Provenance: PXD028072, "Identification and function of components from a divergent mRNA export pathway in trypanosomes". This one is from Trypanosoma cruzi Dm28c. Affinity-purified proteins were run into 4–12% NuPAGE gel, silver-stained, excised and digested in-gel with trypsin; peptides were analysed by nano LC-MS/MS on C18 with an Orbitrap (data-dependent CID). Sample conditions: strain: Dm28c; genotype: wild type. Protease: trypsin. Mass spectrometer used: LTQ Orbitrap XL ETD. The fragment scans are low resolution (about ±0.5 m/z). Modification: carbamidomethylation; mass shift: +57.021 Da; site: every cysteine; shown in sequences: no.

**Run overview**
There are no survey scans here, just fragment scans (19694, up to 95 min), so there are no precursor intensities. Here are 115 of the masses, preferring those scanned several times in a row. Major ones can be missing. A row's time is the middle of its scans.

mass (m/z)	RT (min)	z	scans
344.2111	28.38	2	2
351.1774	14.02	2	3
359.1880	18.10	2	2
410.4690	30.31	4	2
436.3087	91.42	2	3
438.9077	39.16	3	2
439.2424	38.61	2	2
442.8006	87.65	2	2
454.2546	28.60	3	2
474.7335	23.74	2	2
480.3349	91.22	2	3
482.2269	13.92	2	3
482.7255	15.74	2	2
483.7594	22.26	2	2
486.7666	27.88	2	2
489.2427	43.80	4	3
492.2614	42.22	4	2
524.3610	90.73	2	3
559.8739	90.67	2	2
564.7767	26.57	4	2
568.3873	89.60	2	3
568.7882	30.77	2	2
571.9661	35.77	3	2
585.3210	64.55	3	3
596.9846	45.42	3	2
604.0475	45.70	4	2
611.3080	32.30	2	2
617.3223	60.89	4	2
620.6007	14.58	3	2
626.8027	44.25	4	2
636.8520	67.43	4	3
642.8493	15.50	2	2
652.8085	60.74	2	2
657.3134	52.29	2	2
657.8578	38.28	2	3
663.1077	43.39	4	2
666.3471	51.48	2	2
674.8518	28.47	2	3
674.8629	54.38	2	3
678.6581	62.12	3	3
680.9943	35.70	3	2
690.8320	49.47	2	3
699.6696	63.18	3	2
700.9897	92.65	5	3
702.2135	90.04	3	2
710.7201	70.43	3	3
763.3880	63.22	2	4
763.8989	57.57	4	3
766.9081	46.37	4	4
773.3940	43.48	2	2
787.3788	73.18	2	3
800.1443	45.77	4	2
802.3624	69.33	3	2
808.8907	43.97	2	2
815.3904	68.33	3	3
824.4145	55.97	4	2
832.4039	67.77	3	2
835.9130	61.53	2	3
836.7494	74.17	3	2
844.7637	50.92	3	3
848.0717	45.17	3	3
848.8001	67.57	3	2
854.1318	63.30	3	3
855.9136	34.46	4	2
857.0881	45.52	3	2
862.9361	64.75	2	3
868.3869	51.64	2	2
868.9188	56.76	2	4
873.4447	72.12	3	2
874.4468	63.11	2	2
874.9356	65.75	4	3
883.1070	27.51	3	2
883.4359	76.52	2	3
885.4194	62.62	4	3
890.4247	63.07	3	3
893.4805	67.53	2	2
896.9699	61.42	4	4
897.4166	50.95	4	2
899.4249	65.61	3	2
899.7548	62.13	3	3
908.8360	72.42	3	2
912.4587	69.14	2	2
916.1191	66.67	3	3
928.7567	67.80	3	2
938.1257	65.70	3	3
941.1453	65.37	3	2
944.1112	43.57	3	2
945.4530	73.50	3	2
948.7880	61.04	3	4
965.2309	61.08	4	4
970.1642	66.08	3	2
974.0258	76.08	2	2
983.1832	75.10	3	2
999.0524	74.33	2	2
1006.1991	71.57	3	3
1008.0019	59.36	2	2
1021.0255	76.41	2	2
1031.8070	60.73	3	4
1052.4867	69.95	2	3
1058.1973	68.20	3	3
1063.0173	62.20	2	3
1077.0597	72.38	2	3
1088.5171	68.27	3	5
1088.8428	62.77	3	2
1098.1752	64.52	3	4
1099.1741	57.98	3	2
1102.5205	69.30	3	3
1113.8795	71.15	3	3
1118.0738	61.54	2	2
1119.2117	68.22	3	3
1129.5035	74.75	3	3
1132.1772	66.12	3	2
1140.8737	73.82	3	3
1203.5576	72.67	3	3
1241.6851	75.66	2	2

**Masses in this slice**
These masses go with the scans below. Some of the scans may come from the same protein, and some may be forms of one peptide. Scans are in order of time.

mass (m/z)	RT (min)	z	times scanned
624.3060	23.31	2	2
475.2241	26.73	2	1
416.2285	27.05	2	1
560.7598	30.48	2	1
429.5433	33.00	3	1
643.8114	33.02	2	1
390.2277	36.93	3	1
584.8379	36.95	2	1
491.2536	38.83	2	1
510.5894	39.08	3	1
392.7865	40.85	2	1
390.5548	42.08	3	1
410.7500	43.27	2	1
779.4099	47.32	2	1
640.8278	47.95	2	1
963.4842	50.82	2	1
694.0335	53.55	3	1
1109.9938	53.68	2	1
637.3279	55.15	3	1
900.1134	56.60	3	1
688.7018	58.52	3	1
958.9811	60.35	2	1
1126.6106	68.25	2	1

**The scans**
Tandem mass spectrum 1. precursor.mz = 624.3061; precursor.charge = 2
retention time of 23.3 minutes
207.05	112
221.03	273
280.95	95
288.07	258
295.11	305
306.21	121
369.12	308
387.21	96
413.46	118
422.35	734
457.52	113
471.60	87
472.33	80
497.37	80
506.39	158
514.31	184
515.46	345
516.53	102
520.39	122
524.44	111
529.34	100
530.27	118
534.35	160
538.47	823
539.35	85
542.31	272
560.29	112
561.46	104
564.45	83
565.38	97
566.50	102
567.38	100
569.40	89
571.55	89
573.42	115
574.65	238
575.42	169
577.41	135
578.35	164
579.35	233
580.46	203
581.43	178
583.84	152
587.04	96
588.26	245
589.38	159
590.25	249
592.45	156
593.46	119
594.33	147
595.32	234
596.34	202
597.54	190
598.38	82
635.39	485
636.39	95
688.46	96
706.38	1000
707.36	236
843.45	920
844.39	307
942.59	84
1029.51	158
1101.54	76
Matches:
#1 SMSVHATSTAGAK - firm
Peak labels: y(6) = 534.35, y(7) +T = 635.39, y(8) +A = 706.38, y(9) +H = 843.45, y(9)++ = 422.35, y(10) +V = 942.59, y(11) +S = 1029.51, y(11)++ = 515.46, b(3) +SMS = 306.21, b(5) +VH = 542.31, b(12) = 1101.54, b(3)-H2O = 288.07, b(4)-H2O = 387.21, b(6)-H2O = 595.32, a(5) = 514.31, y(7) isotope = 636.39, y(8) isotope = 707.36, y(9) isotope = 844.39

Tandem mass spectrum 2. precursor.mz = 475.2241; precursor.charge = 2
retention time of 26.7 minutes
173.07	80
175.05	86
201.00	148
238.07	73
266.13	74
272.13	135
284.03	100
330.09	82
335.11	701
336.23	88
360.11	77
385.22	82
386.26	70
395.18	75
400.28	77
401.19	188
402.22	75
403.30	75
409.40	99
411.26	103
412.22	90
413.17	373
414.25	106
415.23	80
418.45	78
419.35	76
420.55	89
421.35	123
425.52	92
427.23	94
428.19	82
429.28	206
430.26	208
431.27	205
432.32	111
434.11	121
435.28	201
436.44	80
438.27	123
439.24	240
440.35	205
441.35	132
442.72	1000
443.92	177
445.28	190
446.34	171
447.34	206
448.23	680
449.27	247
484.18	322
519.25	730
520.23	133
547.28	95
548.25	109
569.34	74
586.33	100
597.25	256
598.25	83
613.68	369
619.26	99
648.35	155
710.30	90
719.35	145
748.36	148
Matches:
#1 ETAEAICR - firm
Peak labels: y(1) +R = 175.05, y(2) +C = 335.11, y(3) +I = 448.23, y(4) +A = 519.25, y(5) +E = 648.35, y(6) +A = 719.35, y(6)++ = 360.11, y(3)-H2O = 430.26, b(3)-H2O = 284.03, b(4)-H2O = 413.17, b(5)-H2O = 484.18, b(6)-H2O = 597.25, b(4)-H2O isotope = 414.25, y(3) isotope = 449.27, y(4) isotope = 520.23, b(6)-H2O isotope = 598.25

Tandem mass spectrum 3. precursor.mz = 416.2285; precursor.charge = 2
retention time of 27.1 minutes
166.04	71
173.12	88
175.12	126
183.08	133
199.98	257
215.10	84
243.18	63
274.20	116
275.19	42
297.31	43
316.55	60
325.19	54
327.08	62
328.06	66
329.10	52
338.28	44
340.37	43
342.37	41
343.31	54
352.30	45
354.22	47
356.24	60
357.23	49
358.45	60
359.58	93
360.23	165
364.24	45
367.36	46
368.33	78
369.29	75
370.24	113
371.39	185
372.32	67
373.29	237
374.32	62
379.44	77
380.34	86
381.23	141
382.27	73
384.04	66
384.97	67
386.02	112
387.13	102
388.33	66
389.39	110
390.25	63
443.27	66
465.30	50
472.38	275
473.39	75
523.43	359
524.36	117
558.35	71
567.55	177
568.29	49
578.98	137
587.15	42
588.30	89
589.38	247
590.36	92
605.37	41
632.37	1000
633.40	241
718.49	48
Matches:
#1 AQCVVVR - firm
Peak labels: y(1) +R = 175.12, y(2) +V = 274.20, y(3) +V = 373.29, y(4) +V = 472.38, y(5) +C = 632.37, b(2) +AQ = 199.98, b(3) +C = 360.23, b(5) +VV = 558.35, y(3)-NH3 = 356.24, b(2)-NH3 = 183.08, y(3) isotope = 374.32, y(4) isotope = 473.39, y(5) isotope = 633.40

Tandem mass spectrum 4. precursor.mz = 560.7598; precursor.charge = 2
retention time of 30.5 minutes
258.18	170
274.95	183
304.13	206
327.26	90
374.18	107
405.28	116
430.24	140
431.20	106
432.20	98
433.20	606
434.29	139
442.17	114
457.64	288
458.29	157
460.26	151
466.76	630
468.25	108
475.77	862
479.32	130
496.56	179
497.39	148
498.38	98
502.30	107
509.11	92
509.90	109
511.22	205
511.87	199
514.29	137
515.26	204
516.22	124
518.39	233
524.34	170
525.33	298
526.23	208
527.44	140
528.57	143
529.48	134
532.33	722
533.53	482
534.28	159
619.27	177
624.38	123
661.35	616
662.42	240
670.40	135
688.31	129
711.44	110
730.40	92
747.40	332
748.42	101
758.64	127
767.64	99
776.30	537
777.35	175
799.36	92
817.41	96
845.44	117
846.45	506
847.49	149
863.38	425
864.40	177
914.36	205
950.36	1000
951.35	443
Matches:
#1 GLSSDEVEER - firm
Peak labels: y(2) +ER = 304.13, y(3) +E = 433.20, y(4) +V = 532.33, y(5) +E = 661.35, y(6) +D = 776.30, y(7) +S = 863.38, y(8) +S = 950.36, y(8)++ = 475.77, b(3) +GLS = 258.18, b(5) +SD = 460.26, b(7) +EV = 688.31, b(8) +E = 817.41, y(4)-H2O = 514.29, y(4)-NH3 = 515.26, b(5)-H2O = 442.17, b(8)-H2O = 799.36, y(3) isotope = 434.29, y(5) isotope = 662.42, y(6) isotope = 777.35, y(7) isotope = 864.40, y(8) isotope = 951.35

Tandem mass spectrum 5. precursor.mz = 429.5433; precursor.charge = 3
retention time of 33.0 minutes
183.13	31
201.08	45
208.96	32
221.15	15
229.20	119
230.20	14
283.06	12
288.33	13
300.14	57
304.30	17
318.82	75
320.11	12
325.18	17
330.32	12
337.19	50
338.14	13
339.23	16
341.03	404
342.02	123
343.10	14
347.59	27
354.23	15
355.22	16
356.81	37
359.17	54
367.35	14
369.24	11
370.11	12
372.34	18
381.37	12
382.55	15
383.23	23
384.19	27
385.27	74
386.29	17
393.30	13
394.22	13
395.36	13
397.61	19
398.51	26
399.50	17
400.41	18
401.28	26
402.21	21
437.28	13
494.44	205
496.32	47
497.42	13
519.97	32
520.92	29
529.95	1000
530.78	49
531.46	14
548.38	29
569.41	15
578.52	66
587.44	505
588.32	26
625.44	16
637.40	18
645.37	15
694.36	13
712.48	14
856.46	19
Matches:
#1 IDAMSGSEHALR - firm
Peak labels: y(3) +ALR = 359.17, y(4) +H = 496.32, y(6)++ +SE = 356.81, y(7)++ +G = 385.27, y(9)++ +MS = 494.44, y(10)++ +A = 529.95, y(11)++ +D = 587.44, b(2) +ID = 229.20, b(3) +A = 300.14, y(3)-H2O = 341.03, a(2) = 201.08, y(4) isotope = 497.42

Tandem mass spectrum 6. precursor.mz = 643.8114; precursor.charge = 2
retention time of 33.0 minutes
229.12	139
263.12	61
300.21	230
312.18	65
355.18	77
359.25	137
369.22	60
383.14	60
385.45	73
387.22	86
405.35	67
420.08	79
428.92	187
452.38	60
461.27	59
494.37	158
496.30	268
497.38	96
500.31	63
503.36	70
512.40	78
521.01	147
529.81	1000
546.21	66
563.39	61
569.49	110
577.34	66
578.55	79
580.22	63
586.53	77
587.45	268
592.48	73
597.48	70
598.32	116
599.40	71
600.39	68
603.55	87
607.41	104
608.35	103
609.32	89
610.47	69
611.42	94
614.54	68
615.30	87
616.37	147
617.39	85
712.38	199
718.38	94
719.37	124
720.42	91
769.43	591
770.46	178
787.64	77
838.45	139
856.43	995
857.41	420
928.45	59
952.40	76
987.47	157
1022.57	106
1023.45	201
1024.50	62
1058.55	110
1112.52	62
The same neutral mass as scan 5, at another charge and at about the same time. Shared peaks include scan 5's b(2), b(3), y(3), y(4), y(7)++, y(9)++, y(10)++ and y(11)++.
Matches:
#1 IDAMSGSEHALR - firm
Peak labels: y(3) +ALR = 359.25, y(4) +H = 496.30, y(6) +SE = 712.38, y(7) +G = 769.43, y(7)++ = 385.45, y(8) +S = 856.43, y(8)++ = 428.92, y(9) +M = 987.47, y(9)++ = 494.37, y(10) +A = 1058.55, y(10)++ = 529.81, y(11)++ +D = 587.45, b(2) +ID = 229.12, b(3) +A = 300.21, b(9) = 928.45, b(11) +AL = 1112.52, y(5)-H2O = 607.41, y(8)-H2O = 838.45, y(4) isotope = 497.38, y(7) isotope = 770.46, y(8) isotope = 857.41

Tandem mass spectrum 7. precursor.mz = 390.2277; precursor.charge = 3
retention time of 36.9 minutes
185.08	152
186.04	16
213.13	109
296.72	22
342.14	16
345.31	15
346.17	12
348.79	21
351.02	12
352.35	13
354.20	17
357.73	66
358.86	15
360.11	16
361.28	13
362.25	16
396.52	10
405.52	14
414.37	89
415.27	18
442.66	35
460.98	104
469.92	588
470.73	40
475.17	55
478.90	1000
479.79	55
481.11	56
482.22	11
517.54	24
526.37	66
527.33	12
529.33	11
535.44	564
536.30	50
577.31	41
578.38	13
Matches:
#1 VLELHSTTLR - firm
Peak labels: y(5) = 577.31, y(6)++ +H = 357.73, y(7)++ +L = 414.37, y(8)++ +E = 478.90, y(9)++ +L = 535.44, b(2) +VL = 213.13, b(5)++ +ELH = 296.72, y(6)-H2O++ = 348.79, y(8)-H2O++ = 469.92, y(9)-H2O++ = 526.37, a(2) = 185.08, y(5) isotope = 578.38

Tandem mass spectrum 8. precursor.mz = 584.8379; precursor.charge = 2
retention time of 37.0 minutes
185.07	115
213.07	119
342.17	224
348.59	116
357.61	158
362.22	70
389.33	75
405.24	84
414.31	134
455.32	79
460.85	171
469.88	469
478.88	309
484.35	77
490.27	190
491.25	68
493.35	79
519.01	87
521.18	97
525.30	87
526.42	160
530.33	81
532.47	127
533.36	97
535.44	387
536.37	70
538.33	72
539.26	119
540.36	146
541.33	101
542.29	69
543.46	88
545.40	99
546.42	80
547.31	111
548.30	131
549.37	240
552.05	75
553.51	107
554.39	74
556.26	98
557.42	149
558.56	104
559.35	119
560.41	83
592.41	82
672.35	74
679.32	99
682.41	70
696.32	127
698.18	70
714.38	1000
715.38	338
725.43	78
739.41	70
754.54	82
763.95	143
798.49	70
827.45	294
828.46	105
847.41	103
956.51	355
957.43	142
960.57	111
Same neutral mass as scan 7, in a different charge state and at about the same time. Shared peaks include scan 7's b(2), y(7)++, y(8)++ and y(9)++.
Matches:
#1 VLELHSTTLR - firm
Peak labels: y(3) +TLR = 389.33, y(4) +T = 490.27, y(6) +HS = 714.38, y(7) +L = 827.45, y(7)++ = 414.31, y(8) +E = 956.51, y(8)++ = 478.88, y(9)++ +L = 535.44, b(2) +VL = 213.07, b(3) +E = 342.17, b(4) +L = 455.32, b(5) +H = 592.41, b(6) +S = 679.32, y(5)-H2O = 559.35, y(6)-H2O = 696.32, y(8)-H2O++ = 469.88, a(2) = 185.07, y(4) isotope = 491.25, y(6) isotope = 715.38, y(7) isotope = 828.46, y(8) isotope = 957.43

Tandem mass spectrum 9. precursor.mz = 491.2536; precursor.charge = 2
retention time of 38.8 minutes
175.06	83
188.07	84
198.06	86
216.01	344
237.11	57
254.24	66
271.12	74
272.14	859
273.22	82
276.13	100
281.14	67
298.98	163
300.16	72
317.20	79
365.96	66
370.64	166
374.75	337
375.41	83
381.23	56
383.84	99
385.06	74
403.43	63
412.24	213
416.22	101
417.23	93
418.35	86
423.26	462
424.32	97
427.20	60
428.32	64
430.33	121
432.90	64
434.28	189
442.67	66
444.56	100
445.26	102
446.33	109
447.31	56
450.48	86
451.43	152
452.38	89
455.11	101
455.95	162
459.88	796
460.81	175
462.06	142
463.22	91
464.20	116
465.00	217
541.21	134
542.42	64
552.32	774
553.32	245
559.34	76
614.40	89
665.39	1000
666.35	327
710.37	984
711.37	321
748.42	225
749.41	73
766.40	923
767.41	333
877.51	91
Matches:
#1 NTTLEFTR - firm
Peak labels: y(1) +R = 175.06, y(2) +T = 276.13, y(3) +F = 423.26, y(4) +E = 552.32, y(5) +L = 665.39, y(6) +T = 766.40, y(6)++ = 383.84, y(7)++ +T = 434.28, b(2) +NT = 216.01, b(3) +T = 317.20, b(4) +L = 430.33, b(5) +E = 559.34, y(6)-H2O = 748.42, b(2)-H2O = 198.06, b(4)-H2O = 412.24, b(5)-H2O = 541.21, a(2) = 188.07, y(3) isotope = 424.32, y(4) isotope = 553.32, y(5) isotope = 666.35, y(6) isotope = 767.41

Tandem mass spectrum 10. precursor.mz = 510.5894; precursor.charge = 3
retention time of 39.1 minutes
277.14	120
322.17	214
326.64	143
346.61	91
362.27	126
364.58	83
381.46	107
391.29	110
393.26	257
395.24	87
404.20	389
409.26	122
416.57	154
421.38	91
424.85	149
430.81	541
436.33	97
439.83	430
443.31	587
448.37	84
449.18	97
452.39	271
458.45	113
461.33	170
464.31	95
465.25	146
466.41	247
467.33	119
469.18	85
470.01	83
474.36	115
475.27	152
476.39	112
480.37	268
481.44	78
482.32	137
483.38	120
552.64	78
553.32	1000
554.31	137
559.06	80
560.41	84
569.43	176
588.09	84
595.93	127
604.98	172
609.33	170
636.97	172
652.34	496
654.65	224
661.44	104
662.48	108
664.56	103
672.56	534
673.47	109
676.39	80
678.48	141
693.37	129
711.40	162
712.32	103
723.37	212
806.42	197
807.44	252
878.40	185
Matches:
#1 LAHATDPTAVCAFR - firm
Peak labels: y(4) = 553.32, y(5) +V = 652.34, y(6) +A = 723.37, y(8)++ +PT = 461.33, b(6) = 609.33, b(8) +PT = 807.44, b(8)++ = 404.20, b(9) +A = 878.40, b(9)++ = 439.83, b(13)++ = 678.48, b(9)-H2O++ = 430.81, y(2) or b(3) = 322.17, y(3) or b(4) = 393.26, y(10)++ or b(11)++ = 569.43, y(11)++ or b(12)++ = 604.98, y(4) isotope = 554.31

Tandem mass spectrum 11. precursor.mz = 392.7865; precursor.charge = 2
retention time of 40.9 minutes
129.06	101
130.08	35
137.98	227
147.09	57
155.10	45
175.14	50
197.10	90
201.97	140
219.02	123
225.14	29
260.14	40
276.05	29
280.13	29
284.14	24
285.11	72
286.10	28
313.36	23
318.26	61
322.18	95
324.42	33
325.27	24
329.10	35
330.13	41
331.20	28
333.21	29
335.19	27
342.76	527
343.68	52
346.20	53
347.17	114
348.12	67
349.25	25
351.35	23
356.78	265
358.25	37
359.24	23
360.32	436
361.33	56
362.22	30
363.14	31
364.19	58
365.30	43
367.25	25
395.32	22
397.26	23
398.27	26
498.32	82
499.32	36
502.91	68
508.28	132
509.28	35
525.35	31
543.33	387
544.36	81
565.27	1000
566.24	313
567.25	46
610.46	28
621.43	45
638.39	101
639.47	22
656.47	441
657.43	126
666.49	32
Matches:
#1 KLGLLLK - good
Peak labels: y(1) +K = 147.09, y(2) +L = 260.14, y(5) +GLL = 543.33, y(6) +L = 656.47, b(6) = 638.39, y(1)-H2O = 129.06, b(2)-NH3 = 225.14, b(4)-NH3 = 395.32, b(5)-NH3 = 508.28, b(6)-NH3 = 621.43, b(5)-NH3 isotope = 509.28, y(5) isotope = 544.36, y(6) isotope = 657.43

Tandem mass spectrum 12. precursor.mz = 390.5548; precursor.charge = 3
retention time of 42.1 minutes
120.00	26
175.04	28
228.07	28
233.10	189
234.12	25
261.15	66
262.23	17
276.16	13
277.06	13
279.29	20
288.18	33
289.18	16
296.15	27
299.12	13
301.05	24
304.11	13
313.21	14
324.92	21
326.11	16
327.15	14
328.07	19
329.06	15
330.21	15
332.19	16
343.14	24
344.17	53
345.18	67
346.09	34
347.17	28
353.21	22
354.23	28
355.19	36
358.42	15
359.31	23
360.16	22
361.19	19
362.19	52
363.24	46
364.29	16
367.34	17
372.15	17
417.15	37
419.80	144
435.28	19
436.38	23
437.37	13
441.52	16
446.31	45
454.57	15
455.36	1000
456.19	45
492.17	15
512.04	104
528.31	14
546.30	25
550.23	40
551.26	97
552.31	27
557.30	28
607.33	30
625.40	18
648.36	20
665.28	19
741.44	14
Matches:
#1 FIAPAIHCLK - firm
Peak labels: y(4) = 557.30, y(7)++ +PAI = 419.80, y(8)++ +A = 455.36, y(9)++ +I = 512.04, b(2) +FI = 261.15, a(2) = 233.10

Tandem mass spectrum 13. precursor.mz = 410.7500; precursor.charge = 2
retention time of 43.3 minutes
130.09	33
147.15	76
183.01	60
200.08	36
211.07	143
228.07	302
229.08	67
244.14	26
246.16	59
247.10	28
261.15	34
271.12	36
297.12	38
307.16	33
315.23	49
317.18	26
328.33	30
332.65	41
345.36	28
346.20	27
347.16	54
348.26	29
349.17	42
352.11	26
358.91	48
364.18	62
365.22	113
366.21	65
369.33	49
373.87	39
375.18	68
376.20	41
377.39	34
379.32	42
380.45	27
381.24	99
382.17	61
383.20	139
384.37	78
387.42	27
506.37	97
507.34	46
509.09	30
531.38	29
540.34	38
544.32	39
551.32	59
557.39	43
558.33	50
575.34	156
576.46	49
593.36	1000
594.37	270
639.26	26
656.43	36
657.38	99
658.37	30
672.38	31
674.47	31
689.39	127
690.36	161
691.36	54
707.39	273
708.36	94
Matches:
#1 LNSLFVK - firm
Peak labels: y(1) +K = 147.15, y(2) +V = 246.16, y(4) +LF = 506.37, y(5) +S = 593.36, y(6) +N = 707.39, b(2) +LN = 228.07, b(3) +S = 315.23, b(5) +LF = 575.34, b(6) +V = 674.47, y(1)-NH3 = 130.09, y(3)-H2O = 375.18, y(6)-H2O = 689.39, y(6)-NH3 = 690.36, b(2)-NH3 = 211.07, b(3)-H2O = 297.12, b(5)-H2O = 557.39, b(5)-NH3 = 558.33, b(6)-H2O = 656.43, b(6)-NH3 = 657.38, a(2) = 200.08, b(5) isotope = 576.46, y(5) isotope = 594.37, b(6)-NH3 isotope = 658.37, y(6)-NH3 isotope = 691.36, y(6) isotope = 708.36

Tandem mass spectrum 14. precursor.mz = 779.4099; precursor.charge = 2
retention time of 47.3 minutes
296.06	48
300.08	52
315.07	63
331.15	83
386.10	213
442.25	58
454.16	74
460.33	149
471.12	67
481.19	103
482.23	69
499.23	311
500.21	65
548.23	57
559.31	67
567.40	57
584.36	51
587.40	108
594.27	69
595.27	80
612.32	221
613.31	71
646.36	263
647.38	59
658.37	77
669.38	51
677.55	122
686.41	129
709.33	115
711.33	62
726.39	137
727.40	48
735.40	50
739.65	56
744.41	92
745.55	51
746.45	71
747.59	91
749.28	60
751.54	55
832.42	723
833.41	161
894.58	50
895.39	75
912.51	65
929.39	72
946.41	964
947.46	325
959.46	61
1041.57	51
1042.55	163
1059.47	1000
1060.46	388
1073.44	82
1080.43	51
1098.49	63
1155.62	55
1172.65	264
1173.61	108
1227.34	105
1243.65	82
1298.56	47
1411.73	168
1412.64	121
Matches:
#1 ADQAILNGESVEAIK - firm
Peak labels: y(3) +AIK = 331.15, y(4) +E = 460.33, y(5) +V = 559.31, y(6) +S = 646.36, y(8) +GE = 832.42, y(9) +N = 946.41, y(10) +L = 1059.47, y(11) +I = 1172.65, y(12) +A = 1243.65, y(13)++ +Q = 686.41, b(3) +ADQ = 315.07, b(4) +A = 386.10, b(5) +I = 499.23, b(6) +L = 612.32, b(7) +N = 726.39, b(9) +GE = 912.51, b(11) +SV = 1098.49, b(13) +EA = 1298.56, b(14) +I = 1411.73, y(4)-H2O = 442.25, y(9)-NH3 = 929.39, y(10)-H2O = 1041.57, y(10)-NH3 = 1042.55, y(11)-NH3 = 1155.62, y(13)-H2O++ = 677.55, b(5)-H2O = 481.19, b(6)-H2O = 594.27, b(6)-NH3 = 595.27, b(7)-NH3 = 709.33, b(9)-NH3 = 895.39, b(11)-H2O = 1080.43, a(6) = 584.36, b(5) isotope = 500.21, b(6) isotope = 613.31, y(6) isotope = 647.38, b(7) isotope = 727.40, y(8) isotope = 833.41, y(9) isotope = 947.46, y(10) isotope = 1060.46, y(11) isotope = 1173.61, b(14) isotope = 1412.64

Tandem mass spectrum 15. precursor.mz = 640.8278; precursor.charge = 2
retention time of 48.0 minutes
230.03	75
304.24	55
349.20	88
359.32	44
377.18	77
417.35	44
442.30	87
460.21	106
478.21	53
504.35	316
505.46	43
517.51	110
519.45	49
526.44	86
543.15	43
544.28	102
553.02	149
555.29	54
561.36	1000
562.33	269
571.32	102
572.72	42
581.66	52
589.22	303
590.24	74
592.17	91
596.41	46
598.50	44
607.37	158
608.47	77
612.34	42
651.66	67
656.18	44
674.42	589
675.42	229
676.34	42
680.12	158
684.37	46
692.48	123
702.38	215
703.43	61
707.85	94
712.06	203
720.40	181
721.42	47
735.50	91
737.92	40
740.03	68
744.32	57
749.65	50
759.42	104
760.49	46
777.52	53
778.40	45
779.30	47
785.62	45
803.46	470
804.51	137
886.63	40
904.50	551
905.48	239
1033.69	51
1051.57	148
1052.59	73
Matches:
#1 TGAFTEIGSIER - firm
Peak labels: y(2) +ER = 304.24, y(3) +I = 417.35, y(4) +S = 504.35, y(5) +G = 561.36, y(6) +I = 674.42, y(7) +E = 803.46, y(8) +T = 904.50, y(9) +F = 1051.57, y(9)++ = 526.44, b(3) +TGA = 230.03, b(4) +F = 377.18, b(5) +T = 478.21, b(6) +E = 607.37, b(7) +I = 720.40, b(8) +G = 777.52, y(5)-NH3 = 544.28, y(9)-H2O++ = 517.51, y(10)-H2O++ = 553.02, b(4)-H2O = 359.32, b(5)-H2O = 460.21, b(6)-H2O = 589.22, b(7)-H2O = 702.38, b(8)-H2O = 759.42, a(4) = 349.20, y(4) isotope = 505.46, y(5) isotope = 562.33, b(6)-H2O isotope = 590.24, b(6) isotope = 608.47, y(6) isotope = 675.42, b(7)-H2O isotope = 703.43, b(7) isotope = 721.42, b(8)-H2O isotope = 760.49, y(7) isotope = 804.51, y(8) isotope = 905.48, y(9) isotope = 1052.59

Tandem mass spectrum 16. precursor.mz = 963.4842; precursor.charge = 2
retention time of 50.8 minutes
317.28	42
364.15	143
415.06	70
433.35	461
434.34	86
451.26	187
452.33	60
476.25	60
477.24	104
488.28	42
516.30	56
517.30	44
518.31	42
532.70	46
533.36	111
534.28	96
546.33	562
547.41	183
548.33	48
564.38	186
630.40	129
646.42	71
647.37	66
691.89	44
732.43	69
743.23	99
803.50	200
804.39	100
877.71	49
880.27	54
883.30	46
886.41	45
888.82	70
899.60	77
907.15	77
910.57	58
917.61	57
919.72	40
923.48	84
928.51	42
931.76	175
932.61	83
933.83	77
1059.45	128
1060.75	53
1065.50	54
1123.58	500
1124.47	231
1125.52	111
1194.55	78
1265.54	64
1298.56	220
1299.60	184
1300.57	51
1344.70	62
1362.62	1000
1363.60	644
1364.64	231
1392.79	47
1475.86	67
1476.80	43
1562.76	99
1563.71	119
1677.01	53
Matches:
#1 [+42.0106]-AHLSLPAAPSTM[+15.9949]DASAVTK - good
Peak labels: y(11) = 1123.58, y(12) +A = 1194.55, y(13) +A = 1265.54, y(14) +P = 1362.62, y(15) +L = 1475.86, y(16) +S = 1562.76, y(18)++ +HL = 907.15, b(3) +[+42.0106]-AHL = 364.15, b(4) +S = 451.26, b(5) +L = 564.38, b(7) +PA = 732.43, b(8) +A = 803.50, y(5)-NH3 = 488.28, y(14)-H2O = 1344.70, b(4)-H2O = 433.35, b(5)-H2O = 546.33, b(4)-H2O isotope = 434.34, b(4) isotope = 452.33, b(5)-H2O isotope = 547.41, b(8) isotope = 804.39, y(11) isotope = 1124.47, y(14) isotope = 1363.60, y(15) isotope = 1476.80, y(16) isotope = 1563.71

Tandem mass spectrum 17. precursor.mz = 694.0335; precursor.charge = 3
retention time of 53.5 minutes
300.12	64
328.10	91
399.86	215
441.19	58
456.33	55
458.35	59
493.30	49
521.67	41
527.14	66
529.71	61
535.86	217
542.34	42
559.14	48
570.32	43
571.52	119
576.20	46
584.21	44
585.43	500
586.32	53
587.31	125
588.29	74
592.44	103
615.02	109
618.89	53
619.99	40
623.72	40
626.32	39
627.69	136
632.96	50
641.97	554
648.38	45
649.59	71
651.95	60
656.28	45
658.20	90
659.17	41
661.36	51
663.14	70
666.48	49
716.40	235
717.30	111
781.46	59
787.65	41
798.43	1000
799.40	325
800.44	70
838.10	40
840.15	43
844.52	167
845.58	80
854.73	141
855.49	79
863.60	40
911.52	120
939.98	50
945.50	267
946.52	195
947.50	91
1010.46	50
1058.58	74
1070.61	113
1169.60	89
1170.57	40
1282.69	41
Matches:
#1 STHVM[+15.9949]QVDGVVIPLNDALR - good
Peak labels: y(7) = 798.43, y(7)++ = 399.86, y(8) +I = 911.52, b(10) = 1070.61, b(10)++ = 535.86, b(11) +V = 1169.60, b(11)++ = 585.43, b(12) +I = 1282.69, y(5)-H2O = 570.32, b(11) isotope = 1170.57

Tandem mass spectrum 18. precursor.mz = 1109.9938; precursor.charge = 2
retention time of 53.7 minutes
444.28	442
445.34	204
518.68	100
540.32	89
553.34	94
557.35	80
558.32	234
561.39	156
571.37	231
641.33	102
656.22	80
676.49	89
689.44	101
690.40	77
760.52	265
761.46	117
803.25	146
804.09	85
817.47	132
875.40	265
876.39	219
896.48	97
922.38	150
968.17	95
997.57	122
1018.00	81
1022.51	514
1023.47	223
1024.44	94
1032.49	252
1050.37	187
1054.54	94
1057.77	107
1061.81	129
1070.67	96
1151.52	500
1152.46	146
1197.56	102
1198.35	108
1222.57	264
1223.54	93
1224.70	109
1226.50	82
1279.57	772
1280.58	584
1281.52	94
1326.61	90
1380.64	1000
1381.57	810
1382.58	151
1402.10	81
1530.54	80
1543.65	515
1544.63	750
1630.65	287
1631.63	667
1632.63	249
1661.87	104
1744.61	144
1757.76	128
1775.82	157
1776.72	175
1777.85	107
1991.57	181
Matches:
#1 TETSGLSYTGAEFDAMNPAEK - good
Peak labels: y(4) = 444.28, y(5) +N = 558.32, y(6) +M = 689.44, y(7) +A = 760.52, y(8) +D = 875.40, y(9) +F = 1022.51, y(10) +E = 1151.52, y(11) +A = 1222.57, y(12) +G = 1279.57, y(13) +T = 1380.64, y(14) +Y = 1543.65, y(15) +S = 1630.65, b(10) = 997.57, b(12) +AE = 1197.56, b(15) +FDA = 1530.54, b(16) +M = 1661.87, b(17) +N = 1775.82, y(5)-H2O = 540.32, b(6)-H2O = 571.37, b(9)-H2O = 922.38, b(13)-H2O = 1326.61, b(17)-H2O = 1757.76, a(6) = 561.39, y(7) isotope = 761.46, y(9) isotope = 1023.47, y(10) isotope = 1152.46, y(11) isotope = 1223.54, y(12) isotope = 1280.58, y(13) isotope = 1381.57, b(17) isotope = 1776.72

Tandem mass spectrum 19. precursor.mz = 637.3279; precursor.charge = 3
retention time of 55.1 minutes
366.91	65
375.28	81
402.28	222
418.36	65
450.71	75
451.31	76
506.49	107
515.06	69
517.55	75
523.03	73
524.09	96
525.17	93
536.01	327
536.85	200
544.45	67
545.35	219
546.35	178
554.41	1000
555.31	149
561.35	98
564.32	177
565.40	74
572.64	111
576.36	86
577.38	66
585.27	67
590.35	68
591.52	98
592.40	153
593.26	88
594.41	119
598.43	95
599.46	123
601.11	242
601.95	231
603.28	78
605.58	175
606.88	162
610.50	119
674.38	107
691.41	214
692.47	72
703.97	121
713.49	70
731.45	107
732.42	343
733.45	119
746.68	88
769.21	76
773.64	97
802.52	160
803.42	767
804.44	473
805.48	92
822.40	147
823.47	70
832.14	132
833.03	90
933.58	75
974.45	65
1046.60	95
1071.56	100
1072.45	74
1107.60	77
Relative to scan 16, the neutral mass is about 15.99 Da lighter. Recurring here: scan 16's b(4), b(5), b(7) and b(8). Shifted by that mass: scan 16's y(11) to 1107.60.
Matches:
#1 [+42.0106]-AHLSLPAAPSTMDASAVTK - firm
Peak labels: y(4) = 418.36, y(6) +AS = 576.36, y(7) +D = 691.41, y(8) +M = 822.40, y(11) +PST = 1107.60, y(11)++ = 554.41, b(4) = 451.31, b(5) +L = 564.32, b(7) +PA = 732.42, b(7)++ = 366.91, b(8) +A = 803.42, b(8)++ = 402.28, b(9)++ +P = 450.71, b(12)++ +STM = 610.50, b(17)++ = 832.14, b(11)-H2O++ = 536.01, b(5) isotope = 565.40, y(7) isotope = 692.47, b(7) isotope = 733.45, b(8) isotope = 804.44, y(8) isotope = 823.47

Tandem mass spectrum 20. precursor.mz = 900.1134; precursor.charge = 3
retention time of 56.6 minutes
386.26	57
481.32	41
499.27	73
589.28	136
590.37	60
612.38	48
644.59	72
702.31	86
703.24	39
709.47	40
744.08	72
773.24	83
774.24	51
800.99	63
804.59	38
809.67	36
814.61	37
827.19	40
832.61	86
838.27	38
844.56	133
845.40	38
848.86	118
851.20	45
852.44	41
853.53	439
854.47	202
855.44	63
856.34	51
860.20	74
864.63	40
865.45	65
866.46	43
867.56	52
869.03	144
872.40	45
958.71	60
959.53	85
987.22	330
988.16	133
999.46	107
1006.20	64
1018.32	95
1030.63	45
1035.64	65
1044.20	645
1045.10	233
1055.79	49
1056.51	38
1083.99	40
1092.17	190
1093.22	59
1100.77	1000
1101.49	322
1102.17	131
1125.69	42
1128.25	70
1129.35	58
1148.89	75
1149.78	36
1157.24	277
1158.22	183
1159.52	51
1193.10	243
Against scan 14, this peptide measures about 1140.51 Da heavier. The peaks in common include scan 14's b(4), b(5) and b(6).
Matches:
#1 ADQAILNGESVEAIKEADAAIGNQDR - firm
Peak labels: y(5) = 589.28, y(6) +I = 702.31, y(7) +A = 773.24, y(8) +A = 844.56, y(9) +D = 959.53, y(10) +A = 1030.63, y(11) +E = 1159.52, y(15)++ = 800.99, y(18)++ +ESV = 958.71, y(19)++ +G = 987.22, y(20)++ +N = 1044.20, y(21)++ +L = 1100.77, y(22)++ +I = 1157.24, y(23)++ +A = 1193.10, b(4) = 386.26, b(5) +I = 499.27, b(6) +L = 612.38, b(10) = 999.46, b(5)-H2O = 481.32, y(5) isotope = 590.37, y(6) isotope = 703.24, y(7) isotope = 774.24, y(8) isotope = 845.40

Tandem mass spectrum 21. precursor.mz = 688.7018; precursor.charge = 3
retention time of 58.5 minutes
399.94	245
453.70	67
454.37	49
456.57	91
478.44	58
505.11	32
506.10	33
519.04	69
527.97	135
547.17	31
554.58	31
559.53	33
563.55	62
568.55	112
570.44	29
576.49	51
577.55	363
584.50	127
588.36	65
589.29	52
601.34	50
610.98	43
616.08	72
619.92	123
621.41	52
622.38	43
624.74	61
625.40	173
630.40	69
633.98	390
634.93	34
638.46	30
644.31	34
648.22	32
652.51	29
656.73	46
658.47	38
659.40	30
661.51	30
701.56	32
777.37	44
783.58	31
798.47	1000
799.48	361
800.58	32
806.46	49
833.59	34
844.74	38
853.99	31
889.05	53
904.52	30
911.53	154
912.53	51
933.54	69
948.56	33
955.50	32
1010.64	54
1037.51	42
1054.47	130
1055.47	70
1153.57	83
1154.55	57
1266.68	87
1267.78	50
Compared with scan 17, the neutral mass is about 16.00 Da lighter. Shared peaks include scan 17's y(7), y(7)++ and y(8). Shifted by that mass, divided by the ion's charge: scan 17's b(10) to 1054.47, b(10)++ to 527.97, b(11) to 1153.57, b(11)++ to 577.55, b(12) to 1266.68.
Matches:
#1 STHVMQVDGVVIPLNDALR - good
Peak labels: y(5) = 588.36, y(7) +PL = 798.47, y(7)++ = 399.94, y(8) +I = 911.53, y(8)++ = 456.57, y(9) +V = 1010.64, b(9) = 955.50, b(10) +V = 1054.47, b(10)++ = 527.97, b(11) +V = 1153.57, b(11)++ = 577.55, b(12) +I = 1266.68, b(12)++ = 633.98, b(17)++ = 889.05, b(10)-NH3 = 1037.51, b(11)-H2O++ = 568.55, y(7) isotope = 799.48, y(8) isotope = 912.53, b(10) isotope = 1055.47, b(11) isotope = 1154.55, b(12) isotope = 1267.78

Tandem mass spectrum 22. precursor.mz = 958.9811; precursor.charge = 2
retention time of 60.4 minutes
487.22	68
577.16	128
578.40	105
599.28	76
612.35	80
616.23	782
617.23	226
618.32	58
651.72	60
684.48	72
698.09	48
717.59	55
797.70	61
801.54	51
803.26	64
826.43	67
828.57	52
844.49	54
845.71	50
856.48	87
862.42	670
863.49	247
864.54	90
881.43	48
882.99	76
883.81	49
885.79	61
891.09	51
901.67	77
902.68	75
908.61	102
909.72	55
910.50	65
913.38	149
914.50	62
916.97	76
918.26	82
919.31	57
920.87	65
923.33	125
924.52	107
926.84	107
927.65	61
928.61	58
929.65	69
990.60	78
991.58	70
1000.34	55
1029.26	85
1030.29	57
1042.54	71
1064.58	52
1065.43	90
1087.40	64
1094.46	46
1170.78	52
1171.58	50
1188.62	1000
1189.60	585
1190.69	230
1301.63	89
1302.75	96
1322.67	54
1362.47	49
Matches:
#1 [-17.0265]-QFGGNELPTKPSTPFWK - firm
Peak labels: y(4) = 577.16, y(7) +PST = 862.42, y(8) +K = 990.60, y(10) +PT = 1188.62, y(11) +L = 1301.63, y(14)++ +GNE = 801.54, b(5) = 487.22, b(6) +E = 616.23, b(8) +LP = 826.43, y(7)-H2O = 844.49, b(6)-NH3 = 599.28, b(13)-H2O = 1322.67, b(6) isotope = 617.23, y(7) isotope = 863.49, y(10) isotope = 1189.60

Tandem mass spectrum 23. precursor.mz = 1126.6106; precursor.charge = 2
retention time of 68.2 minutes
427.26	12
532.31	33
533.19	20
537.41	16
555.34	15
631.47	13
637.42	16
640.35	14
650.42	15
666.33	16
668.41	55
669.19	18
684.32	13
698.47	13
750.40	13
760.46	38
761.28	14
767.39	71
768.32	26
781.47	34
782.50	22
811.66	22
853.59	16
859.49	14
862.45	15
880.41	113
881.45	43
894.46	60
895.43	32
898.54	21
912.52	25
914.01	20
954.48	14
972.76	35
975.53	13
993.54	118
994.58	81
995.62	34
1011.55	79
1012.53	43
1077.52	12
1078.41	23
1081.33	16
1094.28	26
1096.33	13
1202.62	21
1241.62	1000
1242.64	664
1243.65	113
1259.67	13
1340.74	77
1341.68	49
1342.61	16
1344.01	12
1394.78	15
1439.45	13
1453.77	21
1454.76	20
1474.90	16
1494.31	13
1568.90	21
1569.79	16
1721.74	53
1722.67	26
Matches:
#1 LITVGAEDLVPGDIVEVSVGNR - firm
Peak labels: y(5) = 532.31, y(7) +EV = 760.46, y(8) +V = 859.49, y(9) +I = 972.76, y(12) +PGD = 1241.62, y(13) +V = 1340.74, y(14) +L = 1453.77, y(15) +D = 1568.90, b(9) = 912.52, b(10) +V = 1011.55, b(8)-H2O = 781.47, b(9)-H2O = 894.46, b(10)-H2O = 993.54, y(7) isotope = 761.28, b(8)-H2O isotope = 782.50, b(9)-H2O isotope = 895.43, b(10)-H2O isotope = 994.58, b(10) isotope = 1012.53, y(12) isotope = 1242.64, y(13) isotope = 1341.68, y(14) isotope = 1454.76, y(15) isotope = 1569.79

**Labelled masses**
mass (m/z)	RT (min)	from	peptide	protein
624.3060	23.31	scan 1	SMSVHATSTAGAK	Calcium-transporting ATPase (A0A2V2VAT8)
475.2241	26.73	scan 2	ETAEAICR	Calcium-transporting ATPase (A0A2V2VAT8)
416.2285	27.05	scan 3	AQCVVVR	Calcium-transporting ATPase (A0A2V2VAT8)
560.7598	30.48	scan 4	GLSSDEVEER	Calcium-transporting ATPase (A0A2V2VAT8)
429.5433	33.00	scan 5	IDAMSGSEHALR	Calcium-transporting ATPase (A0A2V2VAT8)
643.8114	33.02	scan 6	IDAMSGSEHALR	Calcium-transporting ATPase (A0A2V2VAT8)
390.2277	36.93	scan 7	VLELHSTTLR	Calcium-transporting ATPase (A0A2V2VAT8)
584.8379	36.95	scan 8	VLELHSTTLR	Calcium-transporting ATPase (A0A2V2VAT8)
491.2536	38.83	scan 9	NTTLEFTR	Calcium-transporting ATPase (A0A2V2VAT8)
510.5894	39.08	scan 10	LAHATDPTAVCAFR	Calcium-transporting ATPase (A0A2V2VAT8)
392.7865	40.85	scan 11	KLGLLLK	Calcium-transporting ATPase (A0A2V2VAT8)
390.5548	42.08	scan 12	FIAPAIHCLK	Calcium-transporting ATPase (A0A2V2VAT8)
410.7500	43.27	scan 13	LNSLFVK	Calcium-transporting ATPase (A0A2V2VAT8)
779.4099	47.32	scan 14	ADQAILNGESVEAIK	Calcium-transporting ATPase (A0A2V2VAT8)
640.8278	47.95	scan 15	TGAFTEIGSIER	Calcium-transporting ATPase (A0A2V2VAT8)
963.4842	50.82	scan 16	[+42.0106]-AHLSLPAAPSTM[+15.9949]DASAVTK	Calcium-transporting ATPase (A0A2V2VAT8)
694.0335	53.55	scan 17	STHVM[+15.9949]QVDGVVIPLNDALR	Calcium-transporting ATPase (A0A2V2VAT8)
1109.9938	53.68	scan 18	TETSGLSYTGAEFDAMNPAEK	Calcium-transporting ATPase (A0A2V2VAT8)
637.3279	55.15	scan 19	[+42.0106]-AHLSLPAAPSTMDASAVTK	Calcium-transporting ATPase (A0A2V2VAT8)
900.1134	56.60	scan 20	ADQAILNGESVEAIKEADAAIGNQDR	Calcium-transporting ATPase (A0A2V2VAT8)
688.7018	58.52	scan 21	STHVMQVDGVVIPLNDALR	Calcium-transporting ATPase (A0A2V2VAT8)
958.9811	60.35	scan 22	[-17.0265]-QFGGNELPTKPSTPFWK	Calcium-transporting ATPase (A0A2V2VAT8)
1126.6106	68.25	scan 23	LITVGAEDLVPGDIVEVSVGNR	Calcium-transporting ATPase (A0A2V2VAT8)

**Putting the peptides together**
- Scans 1, 2, 3, 4, 5, 6, 7, 8, 9, 10, 11, 12, 13, 14, 15, 16, 17, 18, 19, 20, 21, 22 and 23: 19 peptides of Calcium-transporting ATPase (C4B63_31g80, A0A2V2VAT8). These scans cover residues 2-20, 29-38, 41-57, 138-159, 166-201, 218-236, 294-303, 457-470, 480-487, 491-510, 520-538, 545-556 and 625-660 of its 1006 residues.